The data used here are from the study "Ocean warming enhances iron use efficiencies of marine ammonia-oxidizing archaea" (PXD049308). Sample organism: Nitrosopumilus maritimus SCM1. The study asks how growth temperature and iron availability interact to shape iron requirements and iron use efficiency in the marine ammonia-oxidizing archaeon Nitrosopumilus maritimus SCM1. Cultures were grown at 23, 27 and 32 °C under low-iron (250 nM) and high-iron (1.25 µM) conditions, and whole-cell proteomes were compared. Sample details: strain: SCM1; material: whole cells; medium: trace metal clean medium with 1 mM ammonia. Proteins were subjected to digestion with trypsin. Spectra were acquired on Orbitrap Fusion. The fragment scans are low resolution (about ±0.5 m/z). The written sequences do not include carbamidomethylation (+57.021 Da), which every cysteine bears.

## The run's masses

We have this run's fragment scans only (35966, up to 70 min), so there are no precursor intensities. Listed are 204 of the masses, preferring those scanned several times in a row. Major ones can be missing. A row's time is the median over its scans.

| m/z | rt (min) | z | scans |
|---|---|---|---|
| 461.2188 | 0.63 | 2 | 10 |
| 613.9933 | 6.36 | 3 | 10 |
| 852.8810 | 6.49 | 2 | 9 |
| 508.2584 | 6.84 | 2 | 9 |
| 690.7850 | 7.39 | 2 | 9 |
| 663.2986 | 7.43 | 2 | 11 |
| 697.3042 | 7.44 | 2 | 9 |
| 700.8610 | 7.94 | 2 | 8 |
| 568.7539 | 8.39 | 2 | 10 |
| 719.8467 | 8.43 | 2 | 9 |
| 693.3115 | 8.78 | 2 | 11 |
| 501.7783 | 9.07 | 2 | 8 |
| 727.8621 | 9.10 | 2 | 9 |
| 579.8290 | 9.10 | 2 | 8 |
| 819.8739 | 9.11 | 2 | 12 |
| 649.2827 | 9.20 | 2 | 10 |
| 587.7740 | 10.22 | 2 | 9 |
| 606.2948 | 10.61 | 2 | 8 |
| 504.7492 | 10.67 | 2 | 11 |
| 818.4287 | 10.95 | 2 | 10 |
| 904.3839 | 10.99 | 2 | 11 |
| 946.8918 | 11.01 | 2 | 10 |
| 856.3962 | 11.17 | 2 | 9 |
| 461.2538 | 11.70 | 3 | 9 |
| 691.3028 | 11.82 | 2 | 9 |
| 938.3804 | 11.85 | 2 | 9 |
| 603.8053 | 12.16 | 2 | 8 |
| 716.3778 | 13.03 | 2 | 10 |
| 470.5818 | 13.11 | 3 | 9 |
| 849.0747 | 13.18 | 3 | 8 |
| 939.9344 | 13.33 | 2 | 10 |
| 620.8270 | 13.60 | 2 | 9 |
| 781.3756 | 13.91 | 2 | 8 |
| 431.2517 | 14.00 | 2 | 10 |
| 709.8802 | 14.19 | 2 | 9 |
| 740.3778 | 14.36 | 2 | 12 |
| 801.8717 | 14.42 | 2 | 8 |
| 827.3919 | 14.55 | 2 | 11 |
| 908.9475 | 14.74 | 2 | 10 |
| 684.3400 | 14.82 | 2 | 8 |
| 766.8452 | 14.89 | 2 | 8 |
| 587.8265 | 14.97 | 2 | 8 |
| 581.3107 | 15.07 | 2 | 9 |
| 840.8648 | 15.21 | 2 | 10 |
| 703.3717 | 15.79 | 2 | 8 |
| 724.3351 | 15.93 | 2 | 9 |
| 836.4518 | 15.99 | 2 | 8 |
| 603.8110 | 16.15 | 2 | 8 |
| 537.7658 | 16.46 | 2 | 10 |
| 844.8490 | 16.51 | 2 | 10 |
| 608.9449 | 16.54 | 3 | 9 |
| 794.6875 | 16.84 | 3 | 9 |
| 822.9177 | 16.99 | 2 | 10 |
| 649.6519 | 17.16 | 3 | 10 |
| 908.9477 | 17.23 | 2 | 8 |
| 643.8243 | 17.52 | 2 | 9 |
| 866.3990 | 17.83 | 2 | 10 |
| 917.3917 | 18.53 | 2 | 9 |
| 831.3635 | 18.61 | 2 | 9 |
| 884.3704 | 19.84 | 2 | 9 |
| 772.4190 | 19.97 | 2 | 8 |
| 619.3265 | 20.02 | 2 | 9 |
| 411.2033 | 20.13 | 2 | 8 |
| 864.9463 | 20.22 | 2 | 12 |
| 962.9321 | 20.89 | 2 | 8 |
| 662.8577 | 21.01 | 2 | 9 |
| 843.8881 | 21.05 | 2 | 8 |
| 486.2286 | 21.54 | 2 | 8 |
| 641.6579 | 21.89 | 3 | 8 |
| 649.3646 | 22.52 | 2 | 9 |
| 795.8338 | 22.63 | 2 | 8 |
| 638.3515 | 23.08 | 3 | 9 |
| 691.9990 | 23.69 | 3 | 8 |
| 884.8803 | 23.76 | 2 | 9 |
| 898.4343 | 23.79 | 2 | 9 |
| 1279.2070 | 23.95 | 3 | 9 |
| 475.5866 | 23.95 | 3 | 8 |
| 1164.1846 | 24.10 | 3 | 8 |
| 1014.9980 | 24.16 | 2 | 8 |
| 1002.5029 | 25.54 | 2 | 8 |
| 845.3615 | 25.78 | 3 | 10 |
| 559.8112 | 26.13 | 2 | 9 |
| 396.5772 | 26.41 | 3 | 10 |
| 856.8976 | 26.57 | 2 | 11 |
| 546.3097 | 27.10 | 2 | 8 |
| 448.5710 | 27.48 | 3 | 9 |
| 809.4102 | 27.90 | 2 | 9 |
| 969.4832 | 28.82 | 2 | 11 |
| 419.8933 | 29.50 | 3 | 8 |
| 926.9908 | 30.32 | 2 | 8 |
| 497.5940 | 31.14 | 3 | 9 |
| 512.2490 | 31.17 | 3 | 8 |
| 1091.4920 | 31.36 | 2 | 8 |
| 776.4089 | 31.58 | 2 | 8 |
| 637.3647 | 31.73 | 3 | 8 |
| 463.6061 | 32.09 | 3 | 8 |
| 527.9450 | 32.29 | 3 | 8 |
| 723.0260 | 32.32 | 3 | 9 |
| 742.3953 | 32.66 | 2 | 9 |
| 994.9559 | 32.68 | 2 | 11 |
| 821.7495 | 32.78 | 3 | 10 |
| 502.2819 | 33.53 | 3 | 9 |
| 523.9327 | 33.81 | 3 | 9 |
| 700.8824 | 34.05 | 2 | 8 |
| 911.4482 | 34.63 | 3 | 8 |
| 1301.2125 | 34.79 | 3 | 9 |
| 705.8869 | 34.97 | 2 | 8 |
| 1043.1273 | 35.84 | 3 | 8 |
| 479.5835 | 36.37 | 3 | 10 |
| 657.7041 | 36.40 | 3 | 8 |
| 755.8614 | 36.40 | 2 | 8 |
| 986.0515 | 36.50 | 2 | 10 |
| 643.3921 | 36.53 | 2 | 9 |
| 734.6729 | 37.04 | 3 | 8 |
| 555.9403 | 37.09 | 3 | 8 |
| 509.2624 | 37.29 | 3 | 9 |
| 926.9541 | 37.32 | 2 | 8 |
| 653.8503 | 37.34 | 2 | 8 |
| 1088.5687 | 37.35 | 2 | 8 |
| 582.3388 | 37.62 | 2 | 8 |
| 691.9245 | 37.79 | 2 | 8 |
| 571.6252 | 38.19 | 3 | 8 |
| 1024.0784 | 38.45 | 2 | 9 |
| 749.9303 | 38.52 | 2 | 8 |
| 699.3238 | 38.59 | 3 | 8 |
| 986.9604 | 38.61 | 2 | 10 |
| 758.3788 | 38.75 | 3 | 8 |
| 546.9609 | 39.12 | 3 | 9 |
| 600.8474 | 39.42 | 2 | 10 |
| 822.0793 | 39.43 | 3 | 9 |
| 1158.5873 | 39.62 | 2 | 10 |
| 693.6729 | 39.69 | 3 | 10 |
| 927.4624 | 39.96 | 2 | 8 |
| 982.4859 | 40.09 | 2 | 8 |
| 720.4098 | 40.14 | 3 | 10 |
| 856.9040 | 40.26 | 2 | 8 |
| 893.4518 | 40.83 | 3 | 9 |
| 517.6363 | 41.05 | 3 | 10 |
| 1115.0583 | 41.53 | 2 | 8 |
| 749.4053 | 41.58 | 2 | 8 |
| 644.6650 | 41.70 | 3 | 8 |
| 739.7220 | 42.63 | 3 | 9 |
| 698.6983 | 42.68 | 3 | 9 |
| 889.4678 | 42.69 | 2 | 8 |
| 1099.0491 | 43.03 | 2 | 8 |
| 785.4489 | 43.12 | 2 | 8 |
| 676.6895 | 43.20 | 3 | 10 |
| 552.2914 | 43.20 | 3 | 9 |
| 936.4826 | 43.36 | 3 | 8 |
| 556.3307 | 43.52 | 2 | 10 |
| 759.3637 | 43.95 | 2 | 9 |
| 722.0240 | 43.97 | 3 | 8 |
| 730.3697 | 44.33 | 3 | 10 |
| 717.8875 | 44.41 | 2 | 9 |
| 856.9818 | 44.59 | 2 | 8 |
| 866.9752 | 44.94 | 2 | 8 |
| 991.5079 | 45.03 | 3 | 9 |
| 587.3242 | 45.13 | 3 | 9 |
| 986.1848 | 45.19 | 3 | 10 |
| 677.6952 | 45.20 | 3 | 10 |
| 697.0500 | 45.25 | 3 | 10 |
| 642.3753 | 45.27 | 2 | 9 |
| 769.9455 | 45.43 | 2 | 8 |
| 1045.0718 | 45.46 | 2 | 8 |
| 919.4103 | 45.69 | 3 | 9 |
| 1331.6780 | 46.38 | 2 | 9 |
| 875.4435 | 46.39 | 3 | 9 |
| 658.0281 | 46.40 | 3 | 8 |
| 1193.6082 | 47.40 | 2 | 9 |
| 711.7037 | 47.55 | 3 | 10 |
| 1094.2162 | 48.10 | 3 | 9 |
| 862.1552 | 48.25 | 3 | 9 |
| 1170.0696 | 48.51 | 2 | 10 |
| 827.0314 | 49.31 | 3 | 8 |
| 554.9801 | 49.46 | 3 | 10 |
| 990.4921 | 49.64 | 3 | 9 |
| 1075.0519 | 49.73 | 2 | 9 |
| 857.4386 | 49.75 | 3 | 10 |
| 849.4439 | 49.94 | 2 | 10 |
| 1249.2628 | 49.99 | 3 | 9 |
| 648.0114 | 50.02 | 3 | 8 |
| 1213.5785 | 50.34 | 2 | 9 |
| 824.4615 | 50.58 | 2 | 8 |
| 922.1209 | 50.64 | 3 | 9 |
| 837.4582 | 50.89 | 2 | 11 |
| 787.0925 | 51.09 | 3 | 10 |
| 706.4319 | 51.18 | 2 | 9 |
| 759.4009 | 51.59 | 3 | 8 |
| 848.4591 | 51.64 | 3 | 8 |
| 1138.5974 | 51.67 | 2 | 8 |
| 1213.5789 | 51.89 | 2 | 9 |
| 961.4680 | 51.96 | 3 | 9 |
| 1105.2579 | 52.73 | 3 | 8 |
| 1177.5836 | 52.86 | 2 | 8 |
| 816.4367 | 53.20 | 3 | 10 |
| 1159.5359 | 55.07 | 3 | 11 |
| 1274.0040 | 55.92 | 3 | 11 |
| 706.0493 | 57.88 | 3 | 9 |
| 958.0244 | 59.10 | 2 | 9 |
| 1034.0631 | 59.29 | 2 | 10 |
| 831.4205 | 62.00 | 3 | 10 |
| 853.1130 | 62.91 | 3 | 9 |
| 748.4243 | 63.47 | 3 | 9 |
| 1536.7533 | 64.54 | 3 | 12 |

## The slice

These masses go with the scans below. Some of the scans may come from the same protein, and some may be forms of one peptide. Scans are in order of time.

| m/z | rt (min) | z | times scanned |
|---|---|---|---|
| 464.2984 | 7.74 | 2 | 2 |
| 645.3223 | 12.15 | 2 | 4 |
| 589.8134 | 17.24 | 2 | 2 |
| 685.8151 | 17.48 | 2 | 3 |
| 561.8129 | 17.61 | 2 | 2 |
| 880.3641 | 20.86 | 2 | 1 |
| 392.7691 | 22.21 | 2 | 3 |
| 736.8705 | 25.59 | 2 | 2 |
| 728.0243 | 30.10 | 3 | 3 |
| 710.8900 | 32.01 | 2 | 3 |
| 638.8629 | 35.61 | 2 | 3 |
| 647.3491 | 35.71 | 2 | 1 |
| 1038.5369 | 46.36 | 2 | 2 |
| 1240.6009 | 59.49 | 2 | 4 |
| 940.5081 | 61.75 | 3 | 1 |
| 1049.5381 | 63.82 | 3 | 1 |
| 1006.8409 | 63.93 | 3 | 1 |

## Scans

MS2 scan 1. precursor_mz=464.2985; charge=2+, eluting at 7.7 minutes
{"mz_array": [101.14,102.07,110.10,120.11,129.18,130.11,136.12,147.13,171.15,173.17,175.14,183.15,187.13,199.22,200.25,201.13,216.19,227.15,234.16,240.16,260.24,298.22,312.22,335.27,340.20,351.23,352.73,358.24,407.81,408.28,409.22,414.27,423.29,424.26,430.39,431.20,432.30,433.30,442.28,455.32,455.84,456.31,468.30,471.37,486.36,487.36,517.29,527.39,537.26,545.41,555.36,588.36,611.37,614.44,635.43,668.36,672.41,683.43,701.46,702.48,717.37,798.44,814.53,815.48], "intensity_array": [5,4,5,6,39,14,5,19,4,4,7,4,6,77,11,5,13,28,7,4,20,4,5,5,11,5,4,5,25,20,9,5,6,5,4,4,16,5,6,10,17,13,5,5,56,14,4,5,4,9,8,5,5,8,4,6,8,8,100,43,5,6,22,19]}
Candidate sequences:
  IISKPELK	0.99
Peak identities: 129.18: y1-H2O, 147.13: y1, 199.22: a2, 227.15: b2, 260.24: y2, 351.23: y6^2, 407.81: y7^2, 442.28: b4, 455.32: prec-H2O^2, 468.30: y4-H2O, 486.36: y4, 487.36: y4 M+1, 614.44: y5, 668.36: b6, 683.43: y6-H2O, 701.46: y6, 702.48: y6 M+1, 814.53: y7

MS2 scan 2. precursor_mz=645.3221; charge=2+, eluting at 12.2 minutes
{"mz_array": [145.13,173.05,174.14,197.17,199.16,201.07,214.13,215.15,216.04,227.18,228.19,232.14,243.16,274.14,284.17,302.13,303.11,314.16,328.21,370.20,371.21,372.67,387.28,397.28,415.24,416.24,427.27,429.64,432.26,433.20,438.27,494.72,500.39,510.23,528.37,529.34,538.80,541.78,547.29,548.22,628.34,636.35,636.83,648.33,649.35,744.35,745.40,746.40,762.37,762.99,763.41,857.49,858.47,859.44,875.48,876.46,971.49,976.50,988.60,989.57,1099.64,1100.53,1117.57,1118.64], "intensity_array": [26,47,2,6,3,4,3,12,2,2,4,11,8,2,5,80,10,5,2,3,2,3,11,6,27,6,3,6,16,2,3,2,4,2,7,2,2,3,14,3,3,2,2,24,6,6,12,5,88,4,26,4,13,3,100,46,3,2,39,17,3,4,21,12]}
Candidate sequences:
  TAEILNTDAEGR	0.99
Peak identities: 145.13: a2, 173.05: b2, 214.13: y2-H2O, 215.15: y2-NH3, 232.14: y2, 274.14: a3, 284.17: b3-H2O, 302.13: b3, 387.28: a4, 397.28: b4-H2O, 415.24: b4, 416.24: b4 M+1, 432.26: y4, 433.20: y4 M+1, 438.27: y8^2, 500.39: a5, 510.23: b5-H2O, 528.37: b5, 547.29: y5, 548.22: y5 M+1, 636.35: prec-H2O^2, 648.33: y6, 649.35: y6 M+1, 744.35: y7-H2O, 745.40: y7-NH3, 746.40: y7-NH3 M+1, 762.37: y7, 857.49: y8-H2O, 858.47: b8, 859.44: b8 M+1, 875.48: y8, 876.46: y8 M+1, 971.49: y9-NH3, 988.60: y9, 989.57: y9 M+1, 1099.64: y10-H2O, 1100.53: y10-NH3, 1117.57: y10, 1118.64: y10 M+1

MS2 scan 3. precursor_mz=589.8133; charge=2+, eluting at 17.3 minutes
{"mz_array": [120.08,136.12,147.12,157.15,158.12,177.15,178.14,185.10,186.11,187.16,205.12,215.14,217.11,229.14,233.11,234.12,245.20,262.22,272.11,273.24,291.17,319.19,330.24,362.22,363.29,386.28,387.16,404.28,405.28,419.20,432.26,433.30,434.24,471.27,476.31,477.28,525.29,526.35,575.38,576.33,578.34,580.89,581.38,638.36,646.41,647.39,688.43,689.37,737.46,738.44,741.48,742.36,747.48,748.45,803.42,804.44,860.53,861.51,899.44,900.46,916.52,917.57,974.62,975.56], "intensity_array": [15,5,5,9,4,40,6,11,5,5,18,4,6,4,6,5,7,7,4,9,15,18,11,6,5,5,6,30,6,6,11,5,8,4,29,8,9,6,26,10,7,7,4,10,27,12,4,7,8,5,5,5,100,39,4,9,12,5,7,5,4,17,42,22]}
Candidate sequences:
  GFGGITAVGQGSK	0.99
Peak identities: 120.08: imm. F, 147.12: y1, 177.15: a2, 187.16: b2-H2O, 205.12: b2, 217.11: y2-NH3, 262.22: b3, 273.24: y3-H2O, 291.17: y3, 319.19: b4, 404.28: a5, 419.20: y4, 432.26: b5, 476.31: y5, 477.28: y5 M+1, 575.38: y6, 576.33: y6 M+1, 580.89: prec-H2O^2, 646.41: y7, 647.39: y7 M+1, 747.48: y8, 748.45: y8 M+1, 860.53: y9, 861.51: y9 M+1, 917.57: y10, 974.62: y11, 975.56: y11 M+1

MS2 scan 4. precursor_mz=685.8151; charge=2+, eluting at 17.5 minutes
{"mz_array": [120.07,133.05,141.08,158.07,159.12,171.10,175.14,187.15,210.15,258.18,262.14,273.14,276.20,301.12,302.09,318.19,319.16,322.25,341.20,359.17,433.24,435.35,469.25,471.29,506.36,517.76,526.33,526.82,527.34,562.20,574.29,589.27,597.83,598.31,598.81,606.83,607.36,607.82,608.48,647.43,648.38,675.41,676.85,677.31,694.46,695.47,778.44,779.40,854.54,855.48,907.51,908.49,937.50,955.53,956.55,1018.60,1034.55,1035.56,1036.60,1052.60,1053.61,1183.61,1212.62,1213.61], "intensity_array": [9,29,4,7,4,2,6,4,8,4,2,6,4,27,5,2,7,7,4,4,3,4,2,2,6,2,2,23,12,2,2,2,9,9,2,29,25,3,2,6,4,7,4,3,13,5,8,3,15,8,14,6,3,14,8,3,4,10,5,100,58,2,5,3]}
Candidate sequences:
  GTCPTCSTAIFR	0.99
Peak identities: 120.07: imm. F, 141.08: b2-H2O, 158.07: y1-NH3, 159.12: b2, 175.14: y1, 301.12: b3-H2O, 319.16: b3, 322.25: y2, 435.35: y3, 506.36: y4, 526.82: y9^2, 597.83: y10-H2O^2, 606.83: y10^2, 607.36: y5, 676.85: prec-H2O^2, 677.31: b6, 694.46: y6, 695.47: y6 M+1, 854.54: y7, 855.48: y7 M+1, 937.50: y8-H2O, 955.53: y8, 956.55: y8 M+1, 1034.55: y9-H2O, 1035.56: y9-NH3, 1036.60: y9-NH3 M+1, 1052.60: y9, 1053.61: y9 M+1, 1212.62: y10, 1213.61: y10 M+1

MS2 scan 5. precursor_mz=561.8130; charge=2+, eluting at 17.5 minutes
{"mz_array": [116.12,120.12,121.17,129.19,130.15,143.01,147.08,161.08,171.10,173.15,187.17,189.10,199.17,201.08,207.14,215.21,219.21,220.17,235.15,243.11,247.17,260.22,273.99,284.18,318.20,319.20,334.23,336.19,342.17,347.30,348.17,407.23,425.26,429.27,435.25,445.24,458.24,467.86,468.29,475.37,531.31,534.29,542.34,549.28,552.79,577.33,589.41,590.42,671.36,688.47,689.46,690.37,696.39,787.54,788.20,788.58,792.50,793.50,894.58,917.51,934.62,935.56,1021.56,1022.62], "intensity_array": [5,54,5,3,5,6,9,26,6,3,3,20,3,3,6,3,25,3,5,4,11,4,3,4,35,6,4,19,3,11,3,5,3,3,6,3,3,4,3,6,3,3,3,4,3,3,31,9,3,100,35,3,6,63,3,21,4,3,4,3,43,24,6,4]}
Candidate sequences:
  TSFVVNQSLK	0.99
Peak identities: 120.12: imm. F, 129.19: y1-H2O, 130.15: y1-NH3, 147.08: y1, 161.08: a2, 171.10: b2-H2O, 189.10: b2, 260.22: y2, 318.20: b3-H2O, 336.19: b3, 347.30: y3, 407.23: a4, 435.25: b4, 467.86: y8^2, 475.37: y4, 534.29: b5, 589.41: y5, 590.42: y5 M+1, 671.36: y6-NH3, 688.47: y6, 689.46: y6 M+1, 787.54: y7, 917.51: y8-NH3, 934.62: y8, 935.56: y8 M+1, 1021.56: y9, 1022.62: y9 M+1

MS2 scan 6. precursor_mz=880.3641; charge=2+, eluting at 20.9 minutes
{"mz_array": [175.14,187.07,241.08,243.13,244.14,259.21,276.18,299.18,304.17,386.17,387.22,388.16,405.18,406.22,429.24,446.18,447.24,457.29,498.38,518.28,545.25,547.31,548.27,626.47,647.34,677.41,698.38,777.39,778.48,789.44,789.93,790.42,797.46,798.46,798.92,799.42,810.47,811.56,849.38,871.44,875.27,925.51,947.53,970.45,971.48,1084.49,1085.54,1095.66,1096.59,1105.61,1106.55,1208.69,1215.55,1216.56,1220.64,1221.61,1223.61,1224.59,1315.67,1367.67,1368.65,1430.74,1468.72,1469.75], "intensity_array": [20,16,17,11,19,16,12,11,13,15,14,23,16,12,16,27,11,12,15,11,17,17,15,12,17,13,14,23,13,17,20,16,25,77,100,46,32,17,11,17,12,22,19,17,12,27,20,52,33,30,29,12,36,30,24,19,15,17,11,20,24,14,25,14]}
Candidate sequences:
  DSQDVMNCYEIEEK	0.99
Peak identities: 175.14: a2, 259.21: y2-NH3, 276.18: y2, 388.16: y3-NH3, 405.18: y3, 429.24: b4-NH3, 446.18: b4, 518.28: y4, 545.25: b5, 647.34: y5, 810.47: y6, 811.56: y6 M+1, 871.44: prec-H2O^2, 970.45: y7, 971.48: y7 M+1, 1084.49: y8, 1085.54: y8 M+1, 1215.55: y9, 1216.56: y9 M+1

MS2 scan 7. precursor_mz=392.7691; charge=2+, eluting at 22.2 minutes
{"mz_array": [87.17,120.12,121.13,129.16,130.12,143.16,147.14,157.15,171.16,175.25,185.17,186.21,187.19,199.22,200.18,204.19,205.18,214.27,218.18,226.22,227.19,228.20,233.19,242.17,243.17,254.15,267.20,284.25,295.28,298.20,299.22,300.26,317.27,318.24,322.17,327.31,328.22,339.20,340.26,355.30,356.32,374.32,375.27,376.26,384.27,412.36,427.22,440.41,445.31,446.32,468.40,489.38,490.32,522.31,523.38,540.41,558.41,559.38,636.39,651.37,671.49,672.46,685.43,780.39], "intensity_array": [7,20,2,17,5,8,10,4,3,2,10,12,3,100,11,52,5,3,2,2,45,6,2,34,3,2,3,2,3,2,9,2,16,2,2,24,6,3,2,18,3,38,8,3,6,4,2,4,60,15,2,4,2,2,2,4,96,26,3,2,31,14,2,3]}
Candidate sequences:
  ILIAGIGK	0.99
Peak identities: 129.16: y1-H2O, 147.14: y1, 186.21: y2-H2O, 199.22: a2, 204.19: y2, 227.19: b2, 299.22: y3-H2O, 317.27: y3, 340.26: b3, 374.32: y4, 375.27: y4 M+1, 440.41: a5, 445.31: y5, 446.32: y5 M+1, 468.40: b5, 540.41: y6-H2O, 558.41: y6, 559.38: y6 M+1, 671.49: y7, 672.46: y7 M+1

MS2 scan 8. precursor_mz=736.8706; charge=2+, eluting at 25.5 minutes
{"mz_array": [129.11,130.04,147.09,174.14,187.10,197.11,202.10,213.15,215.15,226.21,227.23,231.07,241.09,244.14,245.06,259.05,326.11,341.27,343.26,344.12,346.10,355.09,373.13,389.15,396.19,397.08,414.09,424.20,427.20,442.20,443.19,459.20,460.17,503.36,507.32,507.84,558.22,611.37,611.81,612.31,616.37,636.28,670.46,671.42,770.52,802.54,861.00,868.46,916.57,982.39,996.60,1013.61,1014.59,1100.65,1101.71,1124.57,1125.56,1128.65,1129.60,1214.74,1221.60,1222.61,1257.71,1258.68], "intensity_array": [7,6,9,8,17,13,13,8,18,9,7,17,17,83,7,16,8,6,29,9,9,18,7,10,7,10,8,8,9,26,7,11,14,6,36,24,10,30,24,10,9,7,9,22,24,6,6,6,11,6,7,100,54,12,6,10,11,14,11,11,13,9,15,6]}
Candidate sequences:
  EENSPDMTIIVPK	0.99
Peak identities: 129.11: y1-H2O, 147.09: y1, 226.21: y2-H2O, 231.07: a2, 241.09: b2-H2O, 244.14: y2, 259.05: b2, 343.26: y3, 355.09: b3-H2O, 373.13: b3, 442.20: b4-H2O, 460.17: b4, 507.32: y9^2, 670.46: y6, 916.57: y8, 996.60: y9-NH3, 1013.61: y9, 1014.59: y9 M+1, 1100.65: y10, 1101.71: y10 M+1, 1214.74: y11

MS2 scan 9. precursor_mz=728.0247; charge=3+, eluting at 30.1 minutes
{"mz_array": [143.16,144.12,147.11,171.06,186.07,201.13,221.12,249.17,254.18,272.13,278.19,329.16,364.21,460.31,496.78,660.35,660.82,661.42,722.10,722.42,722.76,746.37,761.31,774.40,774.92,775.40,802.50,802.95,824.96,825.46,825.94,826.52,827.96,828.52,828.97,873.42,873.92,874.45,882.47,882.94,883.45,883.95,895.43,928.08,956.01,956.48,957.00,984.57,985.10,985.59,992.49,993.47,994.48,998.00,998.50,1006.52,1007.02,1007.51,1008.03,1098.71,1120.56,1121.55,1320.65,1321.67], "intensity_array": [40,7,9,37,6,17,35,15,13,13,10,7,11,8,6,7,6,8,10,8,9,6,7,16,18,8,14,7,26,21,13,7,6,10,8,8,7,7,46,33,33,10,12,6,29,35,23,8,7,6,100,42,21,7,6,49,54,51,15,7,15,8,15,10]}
Candidate sequences:
  AVTFDTGGISLKPGANMDEMK	0.99
Peak identities: 143.16: a2, 147.11: y1, 171.06: b2, 254.18: b3-H2O, 272.13: b3, 278.19: y2, 496.78: y9^2, 660.82: y12^2, 722.10: prec-H2O^3, 774.40: y15^2, 824.96: y16^2, 873.42: y17-H2O^2, 882.47: y17^2, 895.43: y8, 956.01: y18^2, 992.49: y9, 993.47: y9 M+1, 1006.52: y19^2, 1120.56: y10, 1121.55: y10 M+1, 1320.65: y12, 1321.67: y12 M+1

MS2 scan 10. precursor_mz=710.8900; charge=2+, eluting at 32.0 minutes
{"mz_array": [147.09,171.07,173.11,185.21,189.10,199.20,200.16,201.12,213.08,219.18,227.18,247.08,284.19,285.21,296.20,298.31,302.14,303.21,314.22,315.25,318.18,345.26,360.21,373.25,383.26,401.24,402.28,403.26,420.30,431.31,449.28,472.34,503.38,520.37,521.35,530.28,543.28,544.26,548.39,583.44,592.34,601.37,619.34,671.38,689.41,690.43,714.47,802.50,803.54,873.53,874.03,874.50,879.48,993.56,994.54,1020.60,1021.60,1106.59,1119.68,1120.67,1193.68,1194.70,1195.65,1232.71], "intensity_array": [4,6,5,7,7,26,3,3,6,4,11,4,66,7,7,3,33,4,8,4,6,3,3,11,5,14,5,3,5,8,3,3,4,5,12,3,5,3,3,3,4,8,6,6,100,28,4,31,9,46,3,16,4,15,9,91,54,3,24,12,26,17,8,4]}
Candidate sequences:
  STLVFALPATGSEK	0.99
Peak identities: 147.09: y1, 171.07: b2-H2O, 189.10: b2, 284.19: b3-H2O, 302.14: b3, 373.25: a4, 383.26: b4-H2O, 401.24: b4, 420.30: y4, 503.38: y5-H2O, 520.37: a5, 521.35: y5, 530.28: b5-H2O, 548.39: b5, 592.34: y6, 601.37: b6-H2O, 619.34: b6, 671.38: y7-H2O, 689.41: y7, 690.43: y7 M+1, 714.47: b7-H2O, 802.50: y8, 803.54: y8 M+1, 873.53: y9, 1020.60: y10, 1021.60: y10 M+1, 1119.68: y11, 1120.67: y11 M+1, 1232.71: y12

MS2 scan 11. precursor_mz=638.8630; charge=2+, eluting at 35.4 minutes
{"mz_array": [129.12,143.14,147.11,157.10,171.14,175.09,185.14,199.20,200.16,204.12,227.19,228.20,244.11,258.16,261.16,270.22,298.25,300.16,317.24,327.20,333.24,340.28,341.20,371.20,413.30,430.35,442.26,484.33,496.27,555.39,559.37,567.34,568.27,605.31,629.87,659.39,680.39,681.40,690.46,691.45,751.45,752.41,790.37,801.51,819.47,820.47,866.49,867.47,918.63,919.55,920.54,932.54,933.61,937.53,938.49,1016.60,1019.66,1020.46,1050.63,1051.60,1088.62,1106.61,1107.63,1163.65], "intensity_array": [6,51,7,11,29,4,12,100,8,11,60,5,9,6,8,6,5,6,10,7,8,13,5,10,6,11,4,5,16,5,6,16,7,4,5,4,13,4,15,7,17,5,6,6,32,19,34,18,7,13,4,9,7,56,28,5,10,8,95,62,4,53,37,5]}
Candidate sequences:
  LILADALAYGEK	0.99
Peak identities: 129.12: y1-H2O, 147.11: y1, 199.20: a2, 227.19: b2, 258.16: y2-H2O, 333.24: y3, 340.28: b3, 496.27: y4, 567.34: y5, 568.27: y5 M+1, 629.87: prec-H2O^2, 680.39: y6, 681.40: y6 M+1, 751.45: y7, 752.41: y7 M+1, 866.49: y8, 867.47: y8 M+1, 919.55: y9-H2O, 937.53: y9, 938.49: y9 M+1, 1050.63: y10, 1051.60: y10 M+1, 1163.65: y11

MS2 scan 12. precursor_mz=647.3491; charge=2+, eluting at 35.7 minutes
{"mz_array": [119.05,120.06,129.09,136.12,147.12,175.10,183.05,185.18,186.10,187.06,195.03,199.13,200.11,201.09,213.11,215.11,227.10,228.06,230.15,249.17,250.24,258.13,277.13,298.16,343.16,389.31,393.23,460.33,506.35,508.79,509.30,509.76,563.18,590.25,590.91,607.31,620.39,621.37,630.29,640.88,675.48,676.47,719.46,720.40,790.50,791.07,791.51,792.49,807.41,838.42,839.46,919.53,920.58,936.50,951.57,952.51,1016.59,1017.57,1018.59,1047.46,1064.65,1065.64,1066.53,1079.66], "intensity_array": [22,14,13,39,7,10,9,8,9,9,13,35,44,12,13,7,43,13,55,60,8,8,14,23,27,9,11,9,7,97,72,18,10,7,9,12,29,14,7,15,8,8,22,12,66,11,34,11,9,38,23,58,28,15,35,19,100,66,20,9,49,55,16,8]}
Candidate sequences:
  TQLLCAFALEK	0.90
Peak identities: 129.09: y1-H2O, 147.12: y1, 213.11: b2-NH3, 230.15: b2, 258.13: y2-H2O, 343.16: b3, 389.31: y3, 460.33: y4, 590.25: y5-NH3, 607.31: y5, 838.42: y7, 839.46: y7 M+1, 951.57: y8, 952.51: y8 M+1, 1064.65: y9

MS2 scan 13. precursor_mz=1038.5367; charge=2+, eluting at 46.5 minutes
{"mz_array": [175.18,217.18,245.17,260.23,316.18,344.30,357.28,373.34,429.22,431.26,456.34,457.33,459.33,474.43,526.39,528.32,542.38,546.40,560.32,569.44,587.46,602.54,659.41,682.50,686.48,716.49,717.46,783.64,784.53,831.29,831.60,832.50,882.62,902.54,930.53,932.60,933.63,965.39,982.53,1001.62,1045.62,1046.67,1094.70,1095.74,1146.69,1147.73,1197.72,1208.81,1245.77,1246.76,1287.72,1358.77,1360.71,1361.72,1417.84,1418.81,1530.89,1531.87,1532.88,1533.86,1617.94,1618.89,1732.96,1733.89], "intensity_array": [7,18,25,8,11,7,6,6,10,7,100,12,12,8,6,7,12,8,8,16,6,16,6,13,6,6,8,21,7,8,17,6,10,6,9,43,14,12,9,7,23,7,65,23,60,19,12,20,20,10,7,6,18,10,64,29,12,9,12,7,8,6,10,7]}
Candidate sequences:
  FKAEKEENSPDMTIIVPK	0.60
  something unlisted	0.40
Peak identities: 456.34: y4, 457.33: y4 M+1, 459.33: b4-NH3, 569.44: y5, 587.46: b5-NH3, 716.49: b6-NH3, 965.39: y17^2 or b17^2, 1045.62: b9-H2O, 1046.67: b9-H2O M+1, 1197.72: y11-NH3

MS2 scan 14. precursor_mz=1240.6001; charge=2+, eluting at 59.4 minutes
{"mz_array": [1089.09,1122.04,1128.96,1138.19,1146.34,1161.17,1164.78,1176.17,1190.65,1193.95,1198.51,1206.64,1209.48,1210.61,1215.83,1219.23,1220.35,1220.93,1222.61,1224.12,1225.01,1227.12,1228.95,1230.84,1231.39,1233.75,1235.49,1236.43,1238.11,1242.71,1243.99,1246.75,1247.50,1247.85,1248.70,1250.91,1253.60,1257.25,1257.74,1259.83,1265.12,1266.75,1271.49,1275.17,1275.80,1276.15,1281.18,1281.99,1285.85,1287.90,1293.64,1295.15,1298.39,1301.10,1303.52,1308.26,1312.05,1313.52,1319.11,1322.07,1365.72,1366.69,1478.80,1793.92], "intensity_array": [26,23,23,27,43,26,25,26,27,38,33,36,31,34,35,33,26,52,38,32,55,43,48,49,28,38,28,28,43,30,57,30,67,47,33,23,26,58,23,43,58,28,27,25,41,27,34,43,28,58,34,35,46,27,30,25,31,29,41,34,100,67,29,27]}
Candidate sequences:
  NTTEQIWELPLNQEFMDMIK	0.60
  something unlisted	0.40
Peak identities: 1231.39: prec-H2O^2, 1365.72: y11, 1366.69: y11 M+1, 1478.80: y12, 1793.92: y14

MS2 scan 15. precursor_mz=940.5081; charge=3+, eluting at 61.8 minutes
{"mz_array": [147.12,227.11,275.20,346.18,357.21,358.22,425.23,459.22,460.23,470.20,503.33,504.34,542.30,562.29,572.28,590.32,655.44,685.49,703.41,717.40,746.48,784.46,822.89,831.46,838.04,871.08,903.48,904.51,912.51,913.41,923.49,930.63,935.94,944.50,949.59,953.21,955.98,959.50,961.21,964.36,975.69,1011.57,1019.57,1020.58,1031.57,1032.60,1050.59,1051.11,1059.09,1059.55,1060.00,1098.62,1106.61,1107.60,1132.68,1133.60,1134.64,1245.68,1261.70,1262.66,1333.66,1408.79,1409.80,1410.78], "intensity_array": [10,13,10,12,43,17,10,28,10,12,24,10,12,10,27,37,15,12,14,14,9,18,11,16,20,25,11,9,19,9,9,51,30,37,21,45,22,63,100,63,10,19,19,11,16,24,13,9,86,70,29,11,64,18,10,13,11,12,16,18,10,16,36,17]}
Candidate sequences:
  EFSIIIPPTFVIEQVSSTTQVVEGAK	0.90
Peak identities: 147.12: y1, 275.20: y3, 346.18: b3-H2O, 459.22: b4-H2O, 460.23: b4-H2O M+1, 503.33: y5, 504.34: y5 M+1, 572.28: b5-H2O, 590.32: b5, 685.49: b6-H2O, 703.41: b6, 831.46: y8, 838.04: y16^2, 944.50: b17^2, 953.21: y18-H2O^2, 1019.57: y10, 1020.58: y10 M+1, 1059.09: y20^2, 1106.61: y11, 1107.60: y11 M+1, 1333.66: y13

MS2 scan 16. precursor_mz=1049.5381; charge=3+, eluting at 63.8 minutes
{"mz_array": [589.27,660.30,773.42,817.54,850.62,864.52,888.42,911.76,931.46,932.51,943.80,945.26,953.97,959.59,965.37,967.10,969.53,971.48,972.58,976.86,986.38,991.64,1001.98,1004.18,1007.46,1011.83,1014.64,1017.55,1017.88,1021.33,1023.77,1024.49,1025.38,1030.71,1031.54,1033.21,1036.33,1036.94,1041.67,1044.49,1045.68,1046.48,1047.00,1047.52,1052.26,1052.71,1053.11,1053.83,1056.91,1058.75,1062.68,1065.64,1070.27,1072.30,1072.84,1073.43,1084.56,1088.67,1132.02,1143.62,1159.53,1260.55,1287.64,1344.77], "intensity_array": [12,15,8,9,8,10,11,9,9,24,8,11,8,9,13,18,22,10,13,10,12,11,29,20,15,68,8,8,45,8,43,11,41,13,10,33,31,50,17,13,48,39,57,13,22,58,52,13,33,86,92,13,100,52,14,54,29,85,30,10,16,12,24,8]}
Candidate sequences:
  KLTDDSDVGLVLVSDDITESINDELTALR	0.90
Peak identities: 660.30: b6, 817.54: y7, 931.46: y8 or b9, 1044.49: y9 or b10, 1052.26: y19^2 or b20^2, 1143.62: b11, 1260.55: y11, 1287.64: b24^2 or y24^2

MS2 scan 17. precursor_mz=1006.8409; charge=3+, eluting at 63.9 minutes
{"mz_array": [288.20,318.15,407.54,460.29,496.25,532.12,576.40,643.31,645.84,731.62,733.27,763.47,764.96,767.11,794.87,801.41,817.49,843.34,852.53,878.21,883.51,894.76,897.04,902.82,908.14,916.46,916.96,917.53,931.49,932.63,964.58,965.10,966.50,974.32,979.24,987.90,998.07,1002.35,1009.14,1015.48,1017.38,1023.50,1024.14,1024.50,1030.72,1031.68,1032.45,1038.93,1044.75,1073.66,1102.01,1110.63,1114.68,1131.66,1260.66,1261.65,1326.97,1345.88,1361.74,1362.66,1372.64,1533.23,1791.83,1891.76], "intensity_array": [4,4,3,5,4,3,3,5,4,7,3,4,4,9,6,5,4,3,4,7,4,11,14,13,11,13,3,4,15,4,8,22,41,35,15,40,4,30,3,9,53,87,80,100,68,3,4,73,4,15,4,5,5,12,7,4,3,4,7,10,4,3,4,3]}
Compared with scan 16, this peptide measures about 128.09 Da lighter. Recurring here: scan 16's y7 and y11. Shifted by that mass: scan 16's b6 to 532.12 (b5 here), b11 to 1015.48 (b10 here).
Candidate sequences:
  LTDDSDVGLVLVSDDITESINDELTALR	0.90
Peak identities: 288.20: y2, 460.29: y4, 532.12: b5, 817.49: y7, 916.46: b9, 931.49: y8, 932.63: y8 M+1, 979.24: b19-H2O^2, 987.90: b19^2, 1002.35: y18^2, 1015.48: b10, 1110.63: b11-H2O, 1114.68: y10-NH3, 1131.66: y10, 1260.66: y11, 1261.65: y11 M+1, 1361.74: y12, 1791.83: y16

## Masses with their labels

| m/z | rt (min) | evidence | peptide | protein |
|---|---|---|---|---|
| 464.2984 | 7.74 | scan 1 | IISKPELK | pepA |
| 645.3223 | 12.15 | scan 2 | TAEILNTDAEGR | pepA |
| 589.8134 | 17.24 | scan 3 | GFGGITAVGQGSK | pepA |
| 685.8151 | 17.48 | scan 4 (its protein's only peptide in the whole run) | GTCPTCSTAIFR | DUF5679 domain-containing protein (A9A4E0) (rests on one peptide) |
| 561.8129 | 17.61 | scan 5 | TSFVVNQSLK | pepA |
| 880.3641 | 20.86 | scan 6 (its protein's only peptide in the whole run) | DSQDVMNCYEIEEK | Uncharacterized protein (A9A3B0) (rests on one peptide) |
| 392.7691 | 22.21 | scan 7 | ILIAGIGK | pepA |
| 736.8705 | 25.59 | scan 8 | EENSPDMTIIVPK | pepA |
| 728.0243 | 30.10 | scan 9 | AVTFDTGGISLKPGANMDEMK | pepA |
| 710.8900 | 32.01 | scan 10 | STLVFALPATGSEK | Vacuolar H+transporting two-sector ATPase F subunit (A9A4J8) |
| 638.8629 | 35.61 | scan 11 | LILADALAYGEK | pepA |
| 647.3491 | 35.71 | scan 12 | TQLLCAFALEK | pepA |
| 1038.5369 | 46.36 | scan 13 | FKAEKEENSPDMTIIVPK (uncertain) | pepA, if the peptide is right |
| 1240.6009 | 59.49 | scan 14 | NTTEQIWELPLNQEFMDMIK (uncertain) | pepA, if the peptide is right |
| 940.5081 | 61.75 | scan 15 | EFSIIIPPTFVIEQVSSTTQVVEGAK | pepA |
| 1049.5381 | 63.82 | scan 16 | KLTDDSDVGLVLVSDDITESINDELTALR | Vacuolar H+transporting two-sector ATPase F subunit (A9A4J8) |
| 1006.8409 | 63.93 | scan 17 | LTDDSDVGLVLVSDDITESINDELTALR | Vacuolar H+transporting two-sector ATPase F subunit (A9A4J8) |

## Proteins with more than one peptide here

- Scans 1, 2, 3, 5, 7, 8, 9, 11, 12 and 15: 10 peptides of Probable cytosol aminopeptidase (pepA, A9A408). These scans cover residues 12-22, 36-45, 68-75, 102-127, 141-153, 206-213, 216-228, 254-274 and 328-351 of its 488 residues. Scans 13 and 14 may belong here too.
- Scans 10, 16 and 17: 3 peptides of Vacuolar H+transporting two-sector ATPase F subunit (Nmar_1080, A9A4J8). These scans cover residues 37-65 and 69-82 of its 97 residues.